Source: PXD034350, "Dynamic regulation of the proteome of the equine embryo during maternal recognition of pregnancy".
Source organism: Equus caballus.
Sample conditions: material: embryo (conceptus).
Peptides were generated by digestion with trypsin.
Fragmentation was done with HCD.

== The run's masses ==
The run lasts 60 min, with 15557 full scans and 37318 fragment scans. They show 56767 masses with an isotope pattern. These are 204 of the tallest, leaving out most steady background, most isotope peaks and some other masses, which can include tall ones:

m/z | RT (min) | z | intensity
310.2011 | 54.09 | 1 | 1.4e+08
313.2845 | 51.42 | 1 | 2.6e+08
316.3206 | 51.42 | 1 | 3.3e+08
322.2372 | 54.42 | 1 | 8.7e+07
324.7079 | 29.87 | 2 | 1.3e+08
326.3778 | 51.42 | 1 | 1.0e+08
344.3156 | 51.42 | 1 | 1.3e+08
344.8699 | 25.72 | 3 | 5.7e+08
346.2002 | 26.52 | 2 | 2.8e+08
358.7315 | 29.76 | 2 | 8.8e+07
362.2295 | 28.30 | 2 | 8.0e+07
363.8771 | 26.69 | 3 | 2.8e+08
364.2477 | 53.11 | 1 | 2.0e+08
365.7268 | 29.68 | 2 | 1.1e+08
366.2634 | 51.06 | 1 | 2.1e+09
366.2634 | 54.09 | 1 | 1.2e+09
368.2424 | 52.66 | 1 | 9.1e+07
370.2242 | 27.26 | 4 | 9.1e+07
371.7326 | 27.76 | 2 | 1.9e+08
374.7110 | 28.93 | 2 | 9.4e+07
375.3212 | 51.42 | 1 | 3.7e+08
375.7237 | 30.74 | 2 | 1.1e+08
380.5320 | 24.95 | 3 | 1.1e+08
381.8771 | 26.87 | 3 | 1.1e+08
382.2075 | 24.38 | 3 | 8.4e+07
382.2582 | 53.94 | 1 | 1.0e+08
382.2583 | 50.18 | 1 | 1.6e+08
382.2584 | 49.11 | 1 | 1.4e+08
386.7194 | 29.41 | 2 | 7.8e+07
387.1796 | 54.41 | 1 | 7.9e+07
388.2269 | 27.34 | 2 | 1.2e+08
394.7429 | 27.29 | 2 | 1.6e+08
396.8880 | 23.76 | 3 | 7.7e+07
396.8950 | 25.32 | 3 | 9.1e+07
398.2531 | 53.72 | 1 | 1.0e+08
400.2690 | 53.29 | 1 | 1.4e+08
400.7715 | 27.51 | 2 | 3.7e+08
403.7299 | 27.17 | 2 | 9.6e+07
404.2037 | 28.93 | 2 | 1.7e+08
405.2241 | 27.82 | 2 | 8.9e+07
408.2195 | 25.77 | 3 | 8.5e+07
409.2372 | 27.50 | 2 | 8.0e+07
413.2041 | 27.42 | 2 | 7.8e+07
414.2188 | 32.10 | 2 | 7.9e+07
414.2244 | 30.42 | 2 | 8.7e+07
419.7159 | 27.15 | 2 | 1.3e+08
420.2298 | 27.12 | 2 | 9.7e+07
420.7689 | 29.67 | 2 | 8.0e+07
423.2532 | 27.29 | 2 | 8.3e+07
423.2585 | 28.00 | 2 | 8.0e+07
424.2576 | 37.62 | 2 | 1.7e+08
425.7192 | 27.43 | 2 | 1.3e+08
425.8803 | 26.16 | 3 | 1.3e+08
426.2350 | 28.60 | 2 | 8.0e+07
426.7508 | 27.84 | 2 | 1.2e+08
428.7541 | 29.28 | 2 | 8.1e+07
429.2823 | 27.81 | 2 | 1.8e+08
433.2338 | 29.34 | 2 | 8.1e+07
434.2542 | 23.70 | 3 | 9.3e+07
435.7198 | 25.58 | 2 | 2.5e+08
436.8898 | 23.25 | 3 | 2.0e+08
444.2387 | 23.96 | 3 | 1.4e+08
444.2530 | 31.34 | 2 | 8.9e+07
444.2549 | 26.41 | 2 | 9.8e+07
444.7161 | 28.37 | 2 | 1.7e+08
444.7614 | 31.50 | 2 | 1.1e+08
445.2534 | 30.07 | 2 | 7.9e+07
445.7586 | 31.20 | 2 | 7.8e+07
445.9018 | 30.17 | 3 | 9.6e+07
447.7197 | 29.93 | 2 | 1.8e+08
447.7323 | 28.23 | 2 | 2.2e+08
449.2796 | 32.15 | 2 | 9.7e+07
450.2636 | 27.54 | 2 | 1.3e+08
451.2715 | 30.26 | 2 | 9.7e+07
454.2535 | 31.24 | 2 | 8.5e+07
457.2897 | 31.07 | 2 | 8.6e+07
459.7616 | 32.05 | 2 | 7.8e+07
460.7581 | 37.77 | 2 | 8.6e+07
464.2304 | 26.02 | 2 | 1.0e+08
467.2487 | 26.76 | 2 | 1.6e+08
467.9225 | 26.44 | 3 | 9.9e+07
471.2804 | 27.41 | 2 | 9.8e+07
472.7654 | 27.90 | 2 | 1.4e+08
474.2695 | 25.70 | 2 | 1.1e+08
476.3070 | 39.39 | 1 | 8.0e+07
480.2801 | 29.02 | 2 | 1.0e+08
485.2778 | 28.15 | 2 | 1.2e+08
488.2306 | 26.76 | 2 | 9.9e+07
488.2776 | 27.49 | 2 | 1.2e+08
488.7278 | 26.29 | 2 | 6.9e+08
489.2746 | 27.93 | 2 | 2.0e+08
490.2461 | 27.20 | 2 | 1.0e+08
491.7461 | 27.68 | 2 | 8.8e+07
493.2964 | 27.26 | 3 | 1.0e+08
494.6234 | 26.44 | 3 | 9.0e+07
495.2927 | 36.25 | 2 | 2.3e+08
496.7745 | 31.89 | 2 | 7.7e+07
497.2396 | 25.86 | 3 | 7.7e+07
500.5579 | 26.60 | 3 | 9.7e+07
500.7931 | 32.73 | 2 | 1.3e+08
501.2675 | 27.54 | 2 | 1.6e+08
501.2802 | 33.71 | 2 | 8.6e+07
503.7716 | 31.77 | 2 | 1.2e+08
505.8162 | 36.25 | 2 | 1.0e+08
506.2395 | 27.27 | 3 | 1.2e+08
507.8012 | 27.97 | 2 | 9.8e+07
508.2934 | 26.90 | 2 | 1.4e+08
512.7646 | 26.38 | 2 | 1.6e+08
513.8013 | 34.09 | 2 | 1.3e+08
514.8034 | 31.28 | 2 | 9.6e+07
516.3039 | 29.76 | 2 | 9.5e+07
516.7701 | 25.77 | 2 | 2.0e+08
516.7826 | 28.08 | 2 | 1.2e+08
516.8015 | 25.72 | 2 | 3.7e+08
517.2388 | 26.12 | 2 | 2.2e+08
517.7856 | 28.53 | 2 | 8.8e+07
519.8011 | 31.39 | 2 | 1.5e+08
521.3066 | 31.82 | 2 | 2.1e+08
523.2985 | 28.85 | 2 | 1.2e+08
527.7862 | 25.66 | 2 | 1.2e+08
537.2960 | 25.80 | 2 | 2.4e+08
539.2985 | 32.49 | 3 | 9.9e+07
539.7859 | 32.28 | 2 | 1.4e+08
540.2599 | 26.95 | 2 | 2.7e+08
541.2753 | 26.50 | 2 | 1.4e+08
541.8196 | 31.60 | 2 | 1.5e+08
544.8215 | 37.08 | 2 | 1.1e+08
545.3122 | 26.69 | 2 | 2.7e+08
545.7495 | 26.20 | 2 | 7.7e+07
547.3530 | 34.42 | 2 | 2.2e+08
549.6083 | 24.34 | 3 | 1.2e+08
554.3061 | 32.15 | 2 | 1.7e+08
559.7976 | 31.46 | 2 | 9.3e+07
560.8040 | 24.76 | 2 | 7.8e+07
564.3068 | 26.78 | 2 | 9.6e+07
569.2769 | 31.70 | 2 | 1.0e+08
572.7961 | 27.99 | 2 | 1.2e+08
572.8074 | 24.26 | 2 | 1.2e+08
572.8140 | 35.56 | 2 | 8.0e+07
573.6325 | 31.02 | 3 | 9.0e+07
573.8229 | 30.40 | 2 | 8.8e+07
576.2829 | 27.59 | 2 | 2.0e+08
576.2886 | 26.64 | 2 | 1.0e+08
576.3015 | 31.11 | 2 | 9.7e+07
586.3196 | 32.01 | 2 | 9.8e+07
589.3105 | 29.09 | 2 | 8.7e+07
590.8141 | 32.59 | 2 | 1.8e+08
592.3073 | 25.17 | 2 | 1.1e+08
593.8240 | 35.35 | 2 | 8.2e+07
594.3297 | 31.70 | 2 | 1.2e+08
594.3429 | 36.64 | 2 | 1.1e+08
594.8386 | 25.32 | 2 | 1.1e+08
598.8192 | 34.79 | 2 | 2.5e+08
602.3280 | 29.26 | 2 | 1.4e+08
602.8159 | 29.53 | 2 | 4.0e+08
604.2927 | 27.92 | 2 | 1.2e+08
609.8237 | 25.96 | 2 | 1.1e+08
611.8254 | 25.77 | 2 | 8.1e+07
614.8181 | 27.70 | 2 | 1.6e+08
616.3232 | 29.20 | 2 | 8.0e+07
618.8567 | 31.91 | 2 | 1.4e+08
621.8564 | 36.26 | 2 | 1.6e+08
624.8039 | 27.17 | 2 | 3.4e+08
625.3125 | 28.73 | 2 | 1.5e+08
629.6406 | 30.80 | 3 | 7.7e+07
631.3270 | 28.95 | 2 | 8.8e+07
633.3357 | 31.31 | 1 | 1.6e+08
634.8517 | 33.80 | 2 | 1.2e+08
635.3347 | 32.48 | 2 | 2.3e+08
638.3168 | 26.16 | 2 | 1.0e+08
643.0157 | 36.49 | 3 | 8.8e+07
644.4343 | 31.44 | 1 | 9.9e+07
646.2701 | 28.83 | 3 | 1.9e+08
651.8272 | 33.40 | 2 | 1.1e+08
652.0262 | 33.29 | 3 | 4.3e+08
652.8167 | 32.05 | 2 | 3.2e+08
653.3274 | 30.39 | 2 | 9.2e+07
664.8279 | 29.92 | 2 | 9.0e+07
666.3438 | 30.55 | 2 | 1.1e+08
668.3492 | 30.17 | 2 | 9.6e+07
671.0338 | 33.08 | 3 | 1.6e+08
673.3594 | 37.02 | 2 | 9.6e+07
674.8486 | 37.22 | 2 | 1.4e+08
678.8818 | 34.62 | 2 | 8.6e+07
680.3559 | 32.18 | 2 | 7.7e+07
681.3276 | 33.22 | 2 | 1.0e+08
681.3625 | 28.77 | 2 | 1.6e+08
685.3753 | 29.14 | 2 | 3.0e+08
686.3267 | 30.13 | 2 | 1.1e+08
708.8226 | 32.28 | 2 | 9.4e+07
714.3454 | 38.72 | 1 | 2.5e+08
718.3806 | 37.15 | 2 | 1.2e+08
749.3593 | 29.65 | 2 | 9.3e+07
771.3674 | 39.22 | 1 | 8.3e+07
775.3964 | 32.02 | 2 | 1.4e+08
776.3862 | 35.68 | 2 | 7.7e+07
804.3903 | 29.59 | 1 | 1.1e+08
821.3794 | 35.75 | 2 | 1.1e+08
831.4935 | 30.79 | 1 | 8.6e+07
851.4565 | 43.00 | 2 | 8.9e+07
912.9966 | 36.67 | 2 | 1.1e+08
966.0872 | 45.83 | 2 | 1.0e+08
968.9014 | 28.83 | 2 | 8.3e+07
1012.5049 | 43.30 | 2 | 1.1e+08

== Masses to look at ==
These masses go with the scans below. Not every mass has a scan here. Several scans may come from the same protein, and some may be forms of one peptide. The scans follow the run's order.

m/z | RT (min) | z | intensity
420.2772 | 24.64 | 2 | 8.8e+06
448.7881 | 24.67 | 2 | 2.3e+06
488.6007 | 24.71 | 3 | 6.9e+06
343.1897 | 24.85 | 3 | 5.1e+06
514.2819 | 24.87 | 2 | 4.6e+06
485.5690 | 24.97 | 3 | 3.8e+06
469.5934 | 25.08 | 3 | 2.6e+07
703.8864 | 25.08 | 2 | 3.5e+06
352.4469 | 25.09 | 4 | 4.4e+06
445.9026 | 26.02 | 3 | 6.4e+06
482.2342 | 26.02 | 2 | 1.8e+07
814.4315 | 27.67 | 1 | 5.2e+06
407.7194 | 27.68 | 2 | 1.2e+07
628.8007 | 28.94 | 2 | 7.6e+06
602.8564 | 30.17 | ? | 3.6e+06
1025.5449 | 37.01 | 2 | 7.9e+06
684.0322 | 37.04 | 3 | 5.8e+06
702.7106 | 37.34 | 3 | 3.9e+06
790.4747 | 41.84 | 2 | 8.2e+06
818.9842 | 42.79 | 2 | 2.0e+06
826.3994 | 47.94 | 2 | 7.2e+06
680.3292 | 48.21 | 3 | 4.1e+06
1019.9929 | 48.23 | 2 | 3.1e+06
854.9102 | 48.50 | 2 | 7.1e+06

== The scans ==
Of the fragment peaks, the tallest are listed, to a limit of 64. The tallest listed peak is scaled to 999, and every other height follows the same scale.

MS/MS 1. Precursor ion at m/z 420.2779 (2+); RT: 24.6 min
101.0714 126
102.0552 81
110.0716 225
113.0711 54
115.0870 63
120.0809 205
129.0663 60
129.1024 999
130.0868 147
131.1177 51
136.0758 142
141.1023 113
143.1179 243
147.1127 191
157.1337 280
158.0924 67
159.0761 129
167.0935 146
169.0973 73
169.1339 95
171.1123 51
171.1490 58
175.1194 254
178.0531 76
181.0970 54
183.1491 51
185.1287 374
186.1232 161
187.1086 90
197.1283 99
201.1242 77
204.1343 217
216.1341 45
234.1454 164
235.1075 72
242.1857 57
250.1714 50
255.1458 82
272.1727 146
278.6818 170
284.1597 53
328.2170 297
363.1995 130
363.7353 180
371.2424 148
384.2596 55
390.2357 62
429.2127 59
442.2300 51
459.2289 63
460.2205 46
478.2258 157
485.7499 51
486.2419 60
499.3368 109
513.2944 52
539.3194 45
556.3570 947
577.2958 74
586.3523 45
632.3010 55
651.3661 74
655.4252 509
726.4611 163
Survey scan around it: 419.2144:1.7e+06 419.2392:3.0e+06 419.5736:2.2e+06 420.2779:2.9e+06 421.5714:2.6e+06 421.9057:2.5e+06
Call: LAVGKVPR
Posterior probability: 99%
Interpreted peaks:
175.1194 y1
272.1727 y2
371.2424 y3
499.3368 y4
250.1714 y4++
556.3570 y5
278.6818 y5++
655.4252 y6
328.2170 y6++
726.4611 y7
363.7353 y7++
185.1287 b2
158.0924 y1-NH3
255.1458 y2-NH3
157.1337 a2
143.1179 int AV-CO
169.1339 int VP-CO
171.1123 int AV
186.1232 int GK
197.1283 int VP
384.2596 int VGKV

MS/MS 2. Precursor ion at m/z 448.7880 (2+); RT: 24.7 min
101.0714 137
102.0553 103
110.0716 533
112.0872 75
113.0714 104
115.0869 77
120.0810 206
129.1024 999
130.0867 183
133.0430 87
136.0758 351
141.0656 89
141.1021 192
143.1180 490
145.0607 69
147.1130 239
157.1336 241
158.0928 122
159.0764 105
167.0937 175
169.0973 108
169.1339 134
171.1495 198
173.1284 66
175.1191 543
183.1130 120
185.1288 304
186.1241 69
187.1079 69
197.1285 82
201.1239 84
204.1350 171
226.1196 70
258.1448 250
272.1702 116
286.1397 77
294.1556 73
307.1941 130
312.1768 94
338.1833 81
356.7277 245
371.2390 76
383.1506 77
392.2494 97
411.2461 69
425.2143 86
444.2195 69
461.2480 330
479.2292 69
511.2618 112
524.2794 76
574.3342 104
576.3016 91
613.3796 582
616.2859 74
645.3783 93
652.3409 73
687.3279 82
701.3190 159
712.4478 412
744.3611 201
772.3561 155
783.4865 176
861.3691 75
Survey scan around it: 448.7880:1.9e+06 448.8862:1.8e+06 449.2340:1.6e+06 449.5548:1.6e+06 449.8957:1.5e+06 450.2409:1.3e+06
Against scan 1, this peptide measures about 57.02 Da heavier. Recurring here: that scan's b2, y1, y2 and y3. Shifted by that mass, divided by the ion's charge: scan 1's y5 to 613.3796, y5++ to 307.1941, y6 to 712.4478, y6++ to 356.7277, y7 to 783.4865.
Call: LAVGK[+57.0215]VPR
Posterior probability: 75%
Interpreted peaks:
175.1191 y1
272.1702 y2
371.2390 y3
613.3796 y5
307.1941 y5++
712.4478 y6
356.7277 y6++
783.4865 y7
392.2494 y7++
185.1288 b2
158.0928 y1-NH3
157.1336 a2
112.0872 immonium R-NH3

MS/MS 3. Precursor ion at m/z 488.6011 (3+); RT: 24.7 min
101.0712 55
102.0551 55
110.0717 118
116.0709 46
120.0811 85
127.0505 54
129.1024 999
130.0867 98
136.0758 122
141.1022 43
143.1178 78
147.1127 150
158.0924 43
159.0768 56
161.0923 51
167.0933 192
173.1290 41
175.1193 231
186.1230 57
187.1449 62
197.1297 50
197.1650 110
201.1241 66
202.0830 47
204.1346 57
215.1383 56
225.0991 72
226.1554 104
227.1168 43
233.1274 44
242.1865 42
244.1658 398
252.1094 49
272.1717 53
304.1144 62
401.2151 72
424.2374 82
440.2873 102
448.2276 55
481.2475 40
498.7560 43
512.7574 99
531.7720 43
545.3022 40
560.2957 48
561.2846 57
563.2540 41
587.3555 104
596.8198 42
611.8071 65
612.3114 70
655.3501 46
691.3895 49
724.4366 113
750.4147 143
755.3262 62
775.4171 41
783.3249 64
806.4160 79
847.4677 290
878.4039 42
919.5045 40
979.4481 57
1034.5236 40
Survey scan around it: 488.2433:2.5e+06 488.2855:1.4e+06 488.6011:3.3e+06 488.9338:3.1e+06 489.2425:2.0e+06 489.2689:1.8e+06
Call: KITSDLDGH[+57.0215]PVPK
Posterior probability: 70%
Interpreted peaks:
147.1127 y1
244.1658 y2
440.2873 y4
691.3895 y6
806.4160 y7
919.5045 y8
1034.5236 y9
611.8071 y11++
242.1865 b2
512.7574 b9++
561.2846 b10++
129.1024 y1-H2O
130.0867 y1-NH3
226.1554 y2-H2O
304.1144 int TSD
448.2276 int GH[+57.0215]PV
110.0717 immonium H
612.3114 y11++ iso1

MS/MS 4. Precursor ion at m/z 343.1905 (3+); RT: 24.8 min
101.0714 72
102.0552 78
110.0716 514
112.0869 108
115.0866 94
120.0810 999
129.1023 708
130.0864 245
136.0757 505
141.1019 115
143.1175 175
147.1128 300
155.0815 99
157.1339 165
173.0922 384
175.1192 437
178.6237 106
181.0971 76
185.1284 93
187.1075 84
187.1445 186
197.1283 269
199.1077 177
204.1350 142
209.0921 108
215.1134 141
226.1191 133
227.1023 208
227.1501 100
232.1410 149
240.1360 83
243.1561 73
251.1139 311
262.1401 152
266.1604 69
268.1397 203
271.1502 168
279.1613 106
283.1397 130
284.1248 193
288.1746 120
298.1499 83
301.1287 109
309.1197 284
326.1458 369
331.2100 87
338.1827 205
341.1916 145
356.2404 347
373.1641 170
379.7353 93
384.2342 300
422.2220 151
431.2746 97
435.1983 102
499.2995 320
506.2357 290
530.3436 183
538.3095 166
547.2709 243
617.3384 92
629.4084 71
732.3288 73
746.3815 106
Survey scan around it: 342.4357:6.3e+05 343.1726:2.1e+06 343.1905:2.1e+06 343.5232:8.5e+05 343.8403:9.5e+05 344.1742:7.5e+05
Call: GRGIPGVEDK
Posterior probability: 90%
Interpreted peaks:
147.1128 y1
262.1401 y2
547.2709 y5
271.1502 b3
384.2342 b4
538.3095 b6
129.1023 y1-H2O
130.0864 y1-NH3
232.1410 b5-H2O++
243.1561 a3
356.2404 a4
102.0552 immonium E
112.0869 immonium R-NH3

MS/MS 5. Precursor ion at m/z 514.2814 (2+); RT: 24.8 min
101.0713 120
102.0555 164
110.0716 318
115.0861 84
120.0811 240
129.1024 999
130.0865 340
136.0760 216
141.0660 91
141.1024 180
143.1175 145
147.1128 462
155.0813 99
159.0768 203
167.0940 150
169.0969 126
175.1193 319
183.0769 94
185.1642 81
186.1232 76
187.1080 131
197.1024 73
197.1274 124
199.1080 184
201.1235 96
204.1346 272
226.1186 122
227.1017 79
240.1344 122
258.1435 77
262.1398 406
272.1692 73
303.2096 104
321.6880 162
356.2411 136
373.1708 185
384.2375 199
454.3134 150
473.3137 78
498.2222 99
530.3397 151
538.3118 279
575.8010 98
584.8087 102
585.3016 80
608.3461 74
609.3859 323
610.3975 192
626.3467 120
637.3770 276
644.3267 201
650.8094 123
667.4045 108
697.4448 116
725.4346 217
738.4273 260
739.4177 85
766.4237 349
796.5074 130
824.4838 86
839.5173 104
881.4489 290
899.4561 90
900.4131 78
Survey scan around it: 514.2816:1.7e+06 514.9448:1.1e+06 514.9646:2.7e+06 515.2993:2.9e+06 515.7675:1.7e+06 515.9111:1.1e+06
Same neutral mass as scan 4, at another charge and at about the same time. Recurring here: scan 4's b4, b6, y1 and y2.
Call: GRGIPGVEDK
Posterior probability: 99%
Interpreted peaks:
147.1128 y1
262.1398 y2
644.3267 y6
384.2375 b4
538.3118 b6
637.3770 b7
766.4237 b8
881.4489 b9
129.1024 y1-H2O
130.0865 y1-NH3
373.1708 y3-H2O
197.1024 b2-NH3
356.2411 a4
609.3859 a7
738.4273 a8
498.2222 int PGVED
102.0555 immonium E

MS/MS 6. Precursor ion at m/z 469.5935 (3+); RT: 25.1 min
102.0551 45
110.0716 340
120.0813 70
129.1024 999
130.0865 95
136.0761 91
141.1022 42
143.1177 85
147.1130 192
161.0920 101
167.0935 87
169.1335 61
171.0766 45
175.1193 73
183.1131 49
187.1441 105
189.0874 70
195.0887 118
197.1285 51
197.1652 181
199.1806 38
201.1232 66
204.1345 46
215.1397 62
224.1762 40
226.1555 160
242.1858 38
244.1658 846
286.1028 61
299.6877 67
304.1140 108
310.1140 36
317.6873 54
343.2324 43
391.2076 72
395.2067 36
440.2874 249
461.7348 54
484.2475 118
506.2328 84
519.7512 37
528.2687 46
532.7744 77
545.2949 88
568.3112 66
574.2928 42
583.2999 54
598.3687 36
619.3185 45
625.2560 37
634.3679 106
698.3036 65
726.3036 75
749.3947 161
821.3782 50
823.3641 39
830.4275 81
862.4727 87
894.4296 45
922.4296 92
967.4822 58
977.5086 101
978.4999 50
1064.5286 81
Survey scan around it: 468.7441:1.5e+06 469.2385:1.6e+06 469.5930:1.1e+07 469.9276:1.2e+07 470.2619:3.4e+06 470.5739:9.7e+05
Call: KITSDLDGHPVPK
Posterior probability: 99%
Interpreted peaks:
147.1130 y1
244.1658 y2
440.2874 y4
634.3679 y6
317.6873 y6++
749.3947 y7
862.4727 y8
977.5086 y9
583.2999 y11++
242.1858 b2
343.2324 b3
545.2949 b5
830.4275 b8
967.4822 b9
484.2475 b9++
1064.5286 b10
532.7744 b10++
129.1024 y1-H2O
130.0865 y1-NH3
226.1555 y2-H2O
574.2928 y11-H2O++
224.1762 b2-H2O
528.2687 b5-NH3
161.0920 int TS-CO
167.0935 int GH-CO
169.1335 int PV-CO
171.0766 int TS-H2O
187.1441 int IT-CO
189.0874 int TS
195.0887 int GH
197.1285 int PV
215.1397 int IT
286.1028 int TSD-H2O
304.1140 int TSD
310.1140 int DGH
391.2076 int GHPV
110.0716 immonium H

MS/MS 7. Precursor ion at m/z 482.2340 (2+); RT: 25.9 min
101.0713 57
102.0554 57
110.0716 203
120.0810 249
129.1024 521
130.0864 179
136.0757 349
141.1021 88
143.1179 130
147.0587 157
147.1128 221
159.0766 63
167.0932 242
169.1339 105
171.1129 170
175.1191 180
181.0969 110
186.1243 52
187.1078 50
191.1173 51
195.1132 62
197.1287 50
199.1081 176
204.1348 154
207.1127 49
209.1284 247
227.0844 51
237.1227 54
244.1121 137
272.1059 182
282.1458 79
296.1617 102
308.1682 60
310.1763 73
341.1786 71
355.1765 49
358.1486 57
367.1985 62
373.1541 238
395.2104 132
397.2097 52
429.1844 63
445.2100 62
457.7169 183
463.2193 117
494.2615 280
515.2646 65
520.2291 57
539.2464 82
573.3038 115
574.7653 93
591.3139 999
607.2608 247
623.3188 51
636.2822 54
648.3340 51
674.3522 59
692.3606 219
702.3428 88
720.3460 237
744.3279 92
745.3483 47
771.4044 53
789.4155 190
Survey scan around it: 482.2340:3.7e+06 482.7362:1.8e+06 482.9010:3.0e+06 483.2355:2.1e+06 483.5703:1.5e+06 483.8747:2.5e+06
Call: [+43.0058]-MPTPPSYK
Posterior probability: 85%
Interpreted peaks:
147.1128 y1
310.1763 y2
397.2097 y3
494.2615 y4
591.3139 y5
296.1617 y5++
692.3606 y6
789.4155 y7
395.2104 y7++
272.1059 b2
373.1541 b3
129.1024 y1-H2O
130.0864 y1-NH3
573.3038 y5-H2O
674.3522 y6-H2O
771.4044 y7-H2O
636.2822 b6-H2O
147.0587 a1
244.1121 a2
171.1129 int PT-CO
181.0969 int PT-H2O
195.1132 int PP
199.1081 int PT
282.1458 int PPS
445.2100 int PPSY
136.0757 immonium Y

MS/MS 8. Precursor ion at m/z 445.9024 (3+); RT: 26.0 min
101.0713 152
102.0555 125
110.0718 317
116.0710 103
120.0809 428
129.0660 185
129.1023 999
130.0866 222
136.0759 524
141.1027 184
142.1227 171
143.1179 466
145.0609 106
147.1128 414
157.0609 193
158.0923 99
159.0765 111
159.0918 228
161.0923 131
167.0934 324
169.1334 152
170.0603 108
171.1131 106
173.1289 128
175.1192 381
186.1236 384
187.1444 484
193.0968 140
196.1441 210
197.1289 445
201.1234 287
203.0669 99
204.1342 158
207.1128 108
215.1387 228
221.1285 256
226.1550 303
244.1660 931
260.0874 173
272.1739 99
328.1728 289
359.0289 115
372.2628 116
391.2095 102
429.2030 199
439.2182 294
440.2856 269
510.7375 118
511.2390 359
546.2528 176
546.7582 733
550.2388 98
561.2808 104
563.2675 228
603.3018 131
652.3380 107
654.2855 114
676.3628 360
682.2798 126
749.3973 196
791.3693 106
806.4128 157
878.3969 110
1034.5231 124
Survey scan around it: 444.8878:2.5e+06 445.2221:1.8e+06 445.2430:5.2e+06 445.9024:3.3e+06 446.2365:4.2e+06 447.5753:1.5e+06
Call: ITSDLDGH[+57.0215]PVPK
Posterior probability: 40%
Other possibilities: ITSDLD[+57.0215]GHPVPK 20%; ITSD[+57.0215]LDGHPVPK 10%
The doubt is over which residue is modified.
Interpreted peaks (top candidate):
147.1128 y1
244.1660 y2
440.2856 y4
806.4128 y7
1034.5231 y9
561.2808 y10++
215.1387 b2
129.1023 y1-H2O
130.0866 y1-NH3
226.1550 y2-H2O
197.1289 b2-H2O
878.3969 b8-H2O
187.1444 a2
391.2095 int H[+57.0215]PV
110.0718 immonium H

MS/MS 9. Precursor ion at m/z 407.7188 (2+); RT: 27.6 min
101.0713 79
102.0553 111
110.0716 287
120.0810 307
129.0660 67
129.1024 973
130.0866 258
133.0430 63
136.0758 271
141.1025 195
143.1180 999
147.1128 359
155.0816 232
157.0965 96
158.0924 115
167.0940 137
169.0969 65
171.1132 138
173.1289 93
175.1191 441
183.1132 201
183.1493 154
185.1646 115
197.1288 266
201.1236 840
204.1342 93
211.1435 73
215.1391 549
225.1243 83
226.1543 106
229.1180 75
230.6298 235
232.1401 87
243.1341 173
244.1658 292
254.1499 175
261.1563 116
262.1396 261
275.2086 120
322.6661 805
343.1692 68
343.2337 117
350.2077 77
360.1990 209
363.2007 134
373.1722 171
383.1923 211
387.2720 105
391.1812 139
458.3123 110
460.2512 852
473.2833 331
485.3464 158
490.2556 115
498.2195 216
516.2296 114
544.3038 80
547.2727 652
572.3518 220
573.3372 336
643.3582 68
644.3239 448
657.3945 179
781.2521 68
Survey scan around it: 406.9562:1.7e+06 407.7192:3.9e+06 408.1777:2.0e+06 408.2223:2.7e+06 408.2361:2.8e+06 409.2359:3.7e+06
Relative to scan 5, this peptide measures about 213.13 Da lighter. Recurring here: scan 5's y1, y2 and y6. Shifted by that mass: scan 5's b4 to 171.1132 (b2 here).
Call: GIPGVEDK
Posterior probability: 99%
Interpreted peaks:
147.1128 y1
262.1396 y2
391.1812 y3
490.2556 y4
547.2727 y5
644.3239 y6
322.6661 y6++
171.1132 b2
129.1024 y1-H2O
130.0866 y1-NH3
373.1722 y3-H2O
143.1180 a2
254.1499 int PGV
383.1923 int PGVE
498.2195 int PGVED
102.0553 immonium E

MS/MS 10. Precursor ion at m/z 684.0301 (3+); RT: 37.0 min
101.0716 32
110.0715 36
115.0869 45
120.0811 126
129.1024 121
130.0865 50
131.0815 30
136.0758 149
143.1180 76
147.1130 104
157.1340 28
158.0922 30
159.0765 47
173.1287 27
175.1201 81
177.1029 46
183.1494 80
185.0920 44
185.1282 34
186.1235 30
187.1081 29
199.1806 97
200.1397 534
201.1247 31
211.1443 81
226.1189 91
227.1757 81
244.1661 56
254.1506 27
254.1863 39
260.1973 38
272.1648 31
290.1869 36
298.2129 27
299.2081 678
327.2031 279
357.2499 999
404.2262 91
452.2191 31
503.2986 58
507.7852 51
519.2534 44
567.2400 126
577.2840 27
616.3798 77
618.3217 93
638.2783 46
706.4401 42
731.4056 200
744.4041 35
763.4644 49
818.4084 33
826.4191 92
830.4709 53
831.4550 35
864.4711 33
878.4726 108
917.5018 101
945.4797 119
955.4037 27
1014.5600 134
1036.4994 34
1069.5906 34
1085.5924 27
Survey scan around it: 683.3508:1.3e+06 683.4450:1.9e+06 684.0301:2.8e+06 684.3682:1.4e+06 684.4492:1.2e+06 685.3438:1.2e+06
Call: ILATPPQEDAPSVN[+0.9840]ITNIR
Posterior probability: 99%
Interpreted peaks:
175.1201 y1
503.2986 y4
616.3798 y5
731.4056 y6
830.4709 y7
917.5018 y8
1014.5600 y9
507.7852 y9++
1085.5924 y10
826.4191 y15++
227.1757 b2
298.2129 b3
158.0922 y1-NH3
199.1806 a2
101.0716 immonium Q

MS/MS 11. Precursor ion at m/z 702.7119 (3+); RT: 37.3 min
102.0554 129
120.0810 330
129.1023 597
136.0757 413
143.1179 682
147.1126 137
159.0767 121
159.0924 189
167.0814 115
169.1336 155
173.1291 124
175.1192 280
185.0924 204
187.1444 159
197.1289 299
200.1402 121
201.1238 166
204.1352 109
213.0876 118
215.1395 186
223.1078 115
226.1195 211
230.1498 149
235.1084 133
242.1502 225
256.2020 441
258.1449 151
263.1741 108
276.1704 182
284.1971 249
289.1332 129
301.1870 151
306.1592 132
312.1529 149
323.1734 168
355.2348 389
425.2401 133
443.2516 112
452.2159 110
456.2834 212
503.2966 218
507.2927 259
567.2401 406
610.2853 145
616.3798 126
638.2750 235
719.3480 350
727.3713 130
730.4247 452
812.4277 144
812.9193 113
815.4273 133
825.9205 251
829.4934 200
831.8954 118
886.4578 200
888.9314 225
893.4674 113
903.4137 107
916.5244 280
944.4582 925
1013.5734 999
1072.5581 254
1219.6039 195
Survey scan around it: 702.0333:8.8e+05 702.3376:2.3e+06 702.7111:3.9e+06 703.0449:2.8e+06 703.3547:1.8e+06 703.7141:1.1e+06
Against scan 10, the neutral mass is about 56.05 Da heavier. Shared peaks include that scan's y1, y4 and y5.
Call: [+57.0215]-ILATPPQEDAPSVNITNIR
Posterior probability: 70%
Interpreted peaks:
175.1192 y1
503.2966 y4
616.3798 y5
730.4247 y6
829.4934 y7
916.5244 y8
1013.5734 y9
507.2927 y9++
825.9205 y15++
284.1971 b2
355.2348 b3
456.2834 b4
143.1179 a1
256.2020 a2
323.1734 int PPQ
452.2159 int PPQE
567.2401 int PPQED
102.0554 immonium E

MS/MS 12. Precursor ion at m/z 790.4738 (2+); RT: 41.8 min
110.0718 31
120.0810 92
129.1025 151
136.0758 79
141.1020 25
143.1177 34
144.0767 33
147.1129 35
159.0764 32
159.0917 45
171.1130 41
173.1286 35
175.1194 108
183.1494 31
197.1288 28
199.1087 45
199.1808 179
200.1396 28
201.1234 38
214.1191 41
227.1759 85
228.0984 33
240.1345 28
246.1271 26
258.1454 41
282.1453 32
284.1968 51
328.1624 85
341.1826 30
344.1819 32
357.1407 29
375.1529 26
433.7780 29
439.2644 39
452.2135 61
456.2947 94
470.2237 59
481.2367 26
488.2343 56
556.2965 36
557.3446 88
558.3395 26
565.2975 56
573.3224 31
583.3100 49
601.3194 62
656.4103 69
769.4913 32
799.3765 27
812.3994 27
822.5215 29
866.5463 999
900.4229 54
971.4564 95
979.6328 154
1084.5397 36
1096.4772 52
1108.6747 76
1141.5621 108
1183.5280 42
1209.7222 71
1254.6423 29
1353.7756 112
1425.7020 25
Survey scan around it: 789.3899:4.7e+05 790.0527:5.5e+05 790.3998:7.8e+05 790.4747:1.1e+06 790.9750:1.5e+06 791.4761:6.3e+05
Call: LLGSTELPIVTPALR
Posterior probability: 99%
Interpreted peaks:
175.1194 y1
456.2947 y4
557.3446 y5
656.4103 y6
769.4913 y7
866.5463 y8
433.7780 y8++
979.6328 y9
1108.6747 y10
1209.7222 y11
1353.7756 y13
227.1759 b2
284.1968 b3
601.3194 b6
439.2644 y4-NH3
583.3100 b6-H2O
199.1808 a2
573.3224 a6
143.1177 int LG-CO
171.1130 int LG
173.1286 int VT-CO
199.1087 int TP
201.1234 int VT
240.1345 int LGS-H2O
258.1454 int LGS
344.1819 int TEL
375.1529 int GSTE

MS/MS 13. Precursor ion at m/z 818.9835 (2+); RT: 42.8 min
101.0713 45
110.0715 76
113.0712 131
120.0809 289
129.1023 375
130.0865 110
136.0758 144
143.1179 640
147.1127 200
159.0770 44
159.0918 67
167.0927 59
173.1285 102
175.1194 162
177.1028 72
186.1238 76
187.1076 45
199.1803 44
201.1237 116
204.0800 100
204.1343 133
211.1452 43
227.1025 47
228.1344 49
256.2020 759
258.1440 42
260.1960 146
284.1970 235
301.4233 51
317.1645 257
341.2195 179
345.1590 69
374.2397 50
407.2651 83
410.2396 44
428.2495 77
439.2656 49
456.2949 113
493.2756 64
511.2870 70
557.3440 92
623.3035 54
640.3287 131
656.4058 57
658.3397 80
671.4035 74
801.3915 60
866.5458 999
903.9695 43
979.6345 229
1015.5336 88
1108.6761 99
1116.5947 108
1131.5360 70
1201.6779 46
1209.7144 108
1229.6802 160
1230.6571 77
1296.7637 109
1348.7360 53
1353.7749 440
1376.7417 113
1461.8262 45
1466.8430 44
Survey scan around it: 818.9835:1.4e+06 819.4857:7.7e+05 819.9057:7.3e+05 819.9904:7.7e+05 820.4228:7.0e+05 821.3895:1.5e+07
Relative to scan 12, the neutral mass is about 57.02 Da heavier. The peaks in common include scan 12's y4, y5, y6, y8, y9, y10, y11 and y13. Moved by the same mass: that scan's b2 to 284.1970, b3 to 341.2195, b6 to 658.3397.
Call: [+57.0215]-LLGSTELPIVTPALR
Posterior probability: 80%
Interpreted peaks:
175.1194 y1
456.2949 y4
557.3440 y5
656.4058 y6
866.5458 y8
979.6345 y9
1108.6761 y10
1209.7144 y11
1296.7637 y12
1353.7749 y13
1466.8430 y14
284.1970 b2
341.2195 b3
428.2495 b4
658.3397 b6
439.2656 y4-NH3
410.2396 b4-H2O
511.2870 b5-H2O
640.3287 b6-H2O
143.1179 a1
256.2020 a2
173.1285 int VT-CO
201.1237 int VT
211.1452 int LP
258.1440 int LGS

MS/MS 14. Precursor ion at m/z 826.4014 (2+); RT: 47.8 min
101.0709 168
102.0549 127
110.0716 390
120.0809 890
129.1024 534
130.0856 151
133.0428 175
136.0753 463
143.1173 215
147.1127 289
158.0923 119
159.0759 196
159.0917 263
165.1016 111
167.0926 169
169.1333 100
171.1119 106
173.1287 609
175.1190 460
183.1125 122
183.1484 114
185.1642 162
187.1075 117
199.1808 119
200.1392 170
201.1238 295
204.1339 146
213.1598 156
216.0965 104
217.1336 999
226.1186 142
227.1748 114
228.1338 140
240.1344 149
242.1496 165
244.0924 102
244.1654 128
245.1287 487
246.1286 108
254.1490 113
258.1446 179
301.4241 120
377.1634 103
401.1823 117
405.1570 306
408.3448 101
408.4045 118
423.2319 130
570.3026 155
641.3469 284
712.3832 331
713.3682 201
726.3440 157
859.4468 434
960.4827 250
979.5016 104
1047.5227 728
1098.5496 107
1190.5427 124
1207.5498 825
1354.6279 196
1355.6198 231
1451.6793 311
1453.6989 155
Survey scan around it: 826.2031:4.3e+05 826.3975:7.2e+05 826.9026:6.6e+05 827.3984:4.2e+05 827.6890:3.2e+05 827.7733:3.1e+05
Call: TVPFC[+57.0215]STFAAFFTR
Posterior probability: 99%
Interpreted peaks:
175.1190 y1
423.2319 y3
570.3026 y4
641.3469 y5
712.3832 y6
859.4468 y7
960.4827 y8
1047.5227 y9
1207.5498 y10
1354.6279 y11
1451.6793 y12
726.3440 y12++
201.1238 b2
158.0923 y1-NH3
1190.5427 y10-NH3
183.1125 b2-H2O
173.1287 a2
217.1336 int PF-CO
245.1287 int PF
405.1570 int PFC[+57.0215]
120.0809 immonium F
133.0428 immonium C(cam)
1355.6198 y11 iso1

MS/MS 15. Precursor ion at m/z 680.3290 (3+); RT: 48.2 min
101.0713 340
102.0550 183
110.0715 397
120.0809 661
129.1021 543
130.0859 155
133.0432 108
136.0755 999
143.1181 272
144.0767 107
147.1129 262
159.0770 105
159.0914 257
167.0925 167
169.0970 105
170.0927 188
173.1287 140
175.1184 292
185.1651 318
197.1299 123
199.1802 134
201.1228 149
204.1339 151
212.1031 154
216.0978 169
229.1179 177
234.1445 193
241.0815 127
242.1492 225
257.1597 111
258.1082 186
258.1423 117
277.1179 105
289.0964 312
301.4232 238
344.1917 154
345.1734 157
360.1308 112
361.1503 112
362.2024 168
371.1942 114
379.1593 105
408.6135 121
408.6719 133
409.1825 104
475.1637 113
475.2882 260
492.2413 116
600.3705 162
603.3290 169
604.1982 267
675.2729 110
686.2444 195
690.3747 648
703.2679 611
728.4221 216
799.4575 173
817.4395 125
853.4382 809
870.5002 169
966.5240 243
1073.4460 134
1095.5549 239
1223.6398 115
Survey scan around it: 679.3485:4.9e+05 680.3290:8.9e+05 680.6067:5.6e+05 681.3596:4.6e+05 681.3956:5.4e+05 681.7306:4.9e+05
Call: [+43.0058]-NMADEVIQEIYSQIQSK
Posterior probability: 85%
Interpreted peaks:
147.1129 y1
234.1445 y2
362.2024 y3
475.2882 y4
690.3747 y6
853.4382 y7
966.5240 y8
1095.5549 y9
1223.6398 y10
289.0964 b2
360.1308 b3
475.1637 b4
604.1982 b5
703.2679 b6
1073.4460 b9
129.1021 y1-H2O
130.0859 y1-NH3
344.1917 y3-H2O
345.1734 y3-NH3
686.2444 b6-NH3
675.2729 a6
201.1228 int EV-CO
216.0978 int SQ
229.1179 int EV
242.1492 int IQ
258.1082 int QE
361.1503 int YSQ-H2O
371.1942 int IQE
379.1593 int YSQ
492.2413 int IYSQ
101.0713 immonium Q
102.0550 immonium E
136.0755 immonium Y

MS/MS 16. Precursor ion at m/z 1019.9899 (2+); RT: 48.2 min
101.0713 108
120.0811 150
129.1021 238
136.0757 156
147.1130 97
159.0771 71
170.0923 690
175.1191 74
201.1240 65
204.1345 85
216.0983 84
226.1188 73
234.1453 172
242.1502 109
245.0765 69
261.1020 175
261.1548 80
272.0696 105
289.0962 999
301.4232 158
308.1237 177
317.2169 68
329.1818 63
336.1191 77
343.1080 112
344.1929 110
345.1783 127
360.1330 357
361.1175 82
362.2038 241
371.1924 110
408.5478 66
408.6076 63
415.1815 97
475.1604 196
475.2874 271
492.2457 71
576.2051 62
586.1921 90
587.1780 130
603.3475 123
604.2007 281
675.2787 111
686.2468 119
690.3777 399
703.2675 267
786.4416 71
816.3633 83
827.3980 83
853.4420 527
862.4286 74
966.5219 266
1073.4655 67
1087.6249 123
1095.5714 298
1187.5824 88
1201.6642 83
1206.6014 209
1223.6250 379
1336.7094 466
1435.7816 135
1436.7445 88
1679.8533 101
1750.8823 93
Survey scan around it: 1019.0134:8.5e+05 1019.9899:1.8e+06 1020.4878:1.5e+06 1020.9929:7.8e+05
Call: [+43.0058]-NMADEVIQEIYSQIQSK
Posterior probability: 25%
Interpreted peaks:
147.1130 y1
234.1453 y2
362.2038 y3
475.2874 y4
603.3475 y5
690.3777 y6
853.4420 y7
966.5219 y8
1095.5714 y9
1223.6250 y10
1336.7094 y11
1435.7816 y12
1679.8533 y14
1750.8823 y15
289.0962 b2
360.1330 b3
475.1604 b4
604.2007 b5
703.2675 b6
816.3633 b7
1073.4655 b9
129.1021 y1-H2O
344.1929 y3-H2O
345.1783 y3-NH3
1206.6014 y10-NH3
272.0696 b2-NH3
343.1080 b3-NH3
586.1921 b5-H2O
587.1780 b5-NH3
686.2468 b6-NH3
261.1020 a2
576.2051 a5
675.2787 a6
216.0983 int SQ
242.1502 int IQ
245.0765 int DE
329.1818 int SQI
371.1924 int IQE
415.1815 int ADEV
492.2457 int IYSQ
101.0713 immonium Q
136.0757 immonium Y

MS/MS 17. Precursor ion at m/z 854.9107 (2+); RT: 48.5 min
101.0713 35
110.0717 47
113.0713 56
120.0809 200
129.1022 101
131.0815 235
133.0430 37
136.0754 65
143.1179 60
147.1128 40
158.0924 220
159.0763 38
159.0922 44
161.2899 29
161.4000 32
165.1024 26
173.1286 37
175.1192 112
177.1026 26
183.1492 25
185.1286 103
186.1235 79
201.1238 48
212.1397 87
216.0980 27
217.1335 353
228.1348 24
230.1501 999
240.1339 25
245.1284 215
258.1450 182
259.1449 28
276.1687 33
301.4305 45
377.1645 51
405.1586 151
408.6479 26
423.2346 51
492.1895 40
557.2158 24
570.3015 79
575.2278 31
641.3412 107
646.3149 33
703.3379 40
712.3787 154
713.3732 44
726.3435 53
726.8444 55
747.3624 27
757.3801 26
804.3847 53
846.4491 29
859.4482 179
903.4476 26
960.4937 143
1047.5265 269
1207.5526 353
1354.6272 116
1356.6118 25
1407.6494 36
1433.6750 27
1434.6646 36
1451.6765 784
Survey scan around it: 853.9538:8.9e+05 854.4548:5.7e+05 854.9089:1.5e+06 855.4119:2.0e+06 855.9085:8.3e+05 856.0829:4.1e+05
Against scan 14, the neutral mass is about 57.02 Da heavier. The peaks in common include scan 14's y6, y7, y8, y9, y10, y11, y12 and y12++. Shifted by that mass: that scan's b2 to 258.1450.
Call: [+57.0215]-TVPFC[+57.0215]STFAAFFTR
Posterior probability: 65%
Interpreted peaks:
175.1192 y1
276.1687 y2
423.2346 y3
570.3015 y4
641.3412 y5
712.3787 y6
859.4482 y7
960.4937 y8
1047.5265 y9
1207.5526 y10
1354.6272 y11
1451.6765 y12
726.3435 y12++
159.0763 b1
258.1450 b2
158.0924 y1-NH3
1434.6646 y12-NH3
240.1339 b2-H2O
131.0815 a1
230.1501 a2
217.1335 int PF-CO
245.1284 int PF
405.1586 int PFC[+57.0215]
492.1895 int PFC[+57.0215]S
120.0809 immonium F
133.0430 immonium C(cam)
726.8444 y12++ iso1

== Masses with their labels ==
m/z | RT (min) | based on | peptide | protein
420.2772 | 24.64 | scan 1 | LAVGKVPR | TKT
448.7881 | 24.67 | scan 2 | LAVGK[+57.0215]VPR (uncertain) | TKT, if the peptide is right
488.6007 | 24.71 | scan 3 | KITSDLDGH[+57.0215]PVPK (uncertain) | TKT, if the peptide is right
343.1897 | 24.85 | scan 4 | GRGIPGVEDK | TKT
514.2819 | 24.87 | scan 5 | GRGIPGVEDK | TKT
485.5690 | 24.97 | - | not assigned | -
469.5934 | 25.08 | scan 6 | KITSDLDGHPVPK | TKT
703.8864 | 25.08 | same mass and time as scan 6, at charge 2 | KITSDLDGHPVPK | TKT
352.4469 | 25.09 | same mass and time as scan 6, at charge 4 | KITSDLDGHPVPK | TKT
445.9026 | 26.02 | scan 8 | ITSDLDGH[+57.0215]PVPK (only a guess) | TKT, if the peptide is right
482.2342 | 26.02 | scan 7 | [+43.0058]-MPTPPSYK | TKT
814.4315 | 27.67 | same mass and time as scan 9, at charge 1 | GIPGVEDK | TKT
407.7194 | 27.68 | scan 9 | GIPGVEDK | TKT
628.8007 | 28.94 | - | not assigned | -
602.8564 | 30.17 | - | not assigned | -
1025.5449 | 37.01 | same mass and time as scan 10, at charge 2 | ILATPPQEDAPSVN[+0.9840]ITNIR | TKT
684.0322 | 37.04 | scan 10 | ILATPPQEDAPSVN[+0.9840]ITNIR | TKT
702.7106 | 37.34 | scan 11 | [+57.0215]-ILATPPQEDAPSVNITNIR (uncertain) | TKT, if the peptide is right
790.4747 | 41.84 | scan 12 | LLGSTELPIVTPALR | Importin subunit alpha (A0A3Q2H8G1)
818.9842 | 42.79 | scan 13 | [+57.0215]-LLGSTELPIVTPALR (uncertain) | Importin subunit alpha (A0A3Q2H8G1), if the peptide is right
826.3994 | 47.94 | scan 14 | TVPFC[+57.0215]STFAAFFTR | TKT
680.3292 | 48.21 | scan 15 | [+43.0058]-NMADEVIQEIYSQIQSK | TKT
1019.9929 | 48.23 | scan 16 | [+43.0058]-NMADEVIQEIYSQIQSK (only a guess) | TKT, if the peptide is right
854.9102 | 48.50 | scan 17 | [+57.0215]-TVPFC[+57.0215]STFAAFFTR (uncertain) | TKT, if the peptide is right

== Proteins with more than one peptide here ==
- Scans 1, 4, 5, 6, 7, 9, 10, 14 and 15: 8 peptides of transketolase (TKT, A0A9L0RPM9). These scans cover residues 92-104, 235-244, 255-271, 274-300, 372-385 and 577-584 of its 613 residues. Scans 2, 3, 8, 11, 16 and 17 may belong here too.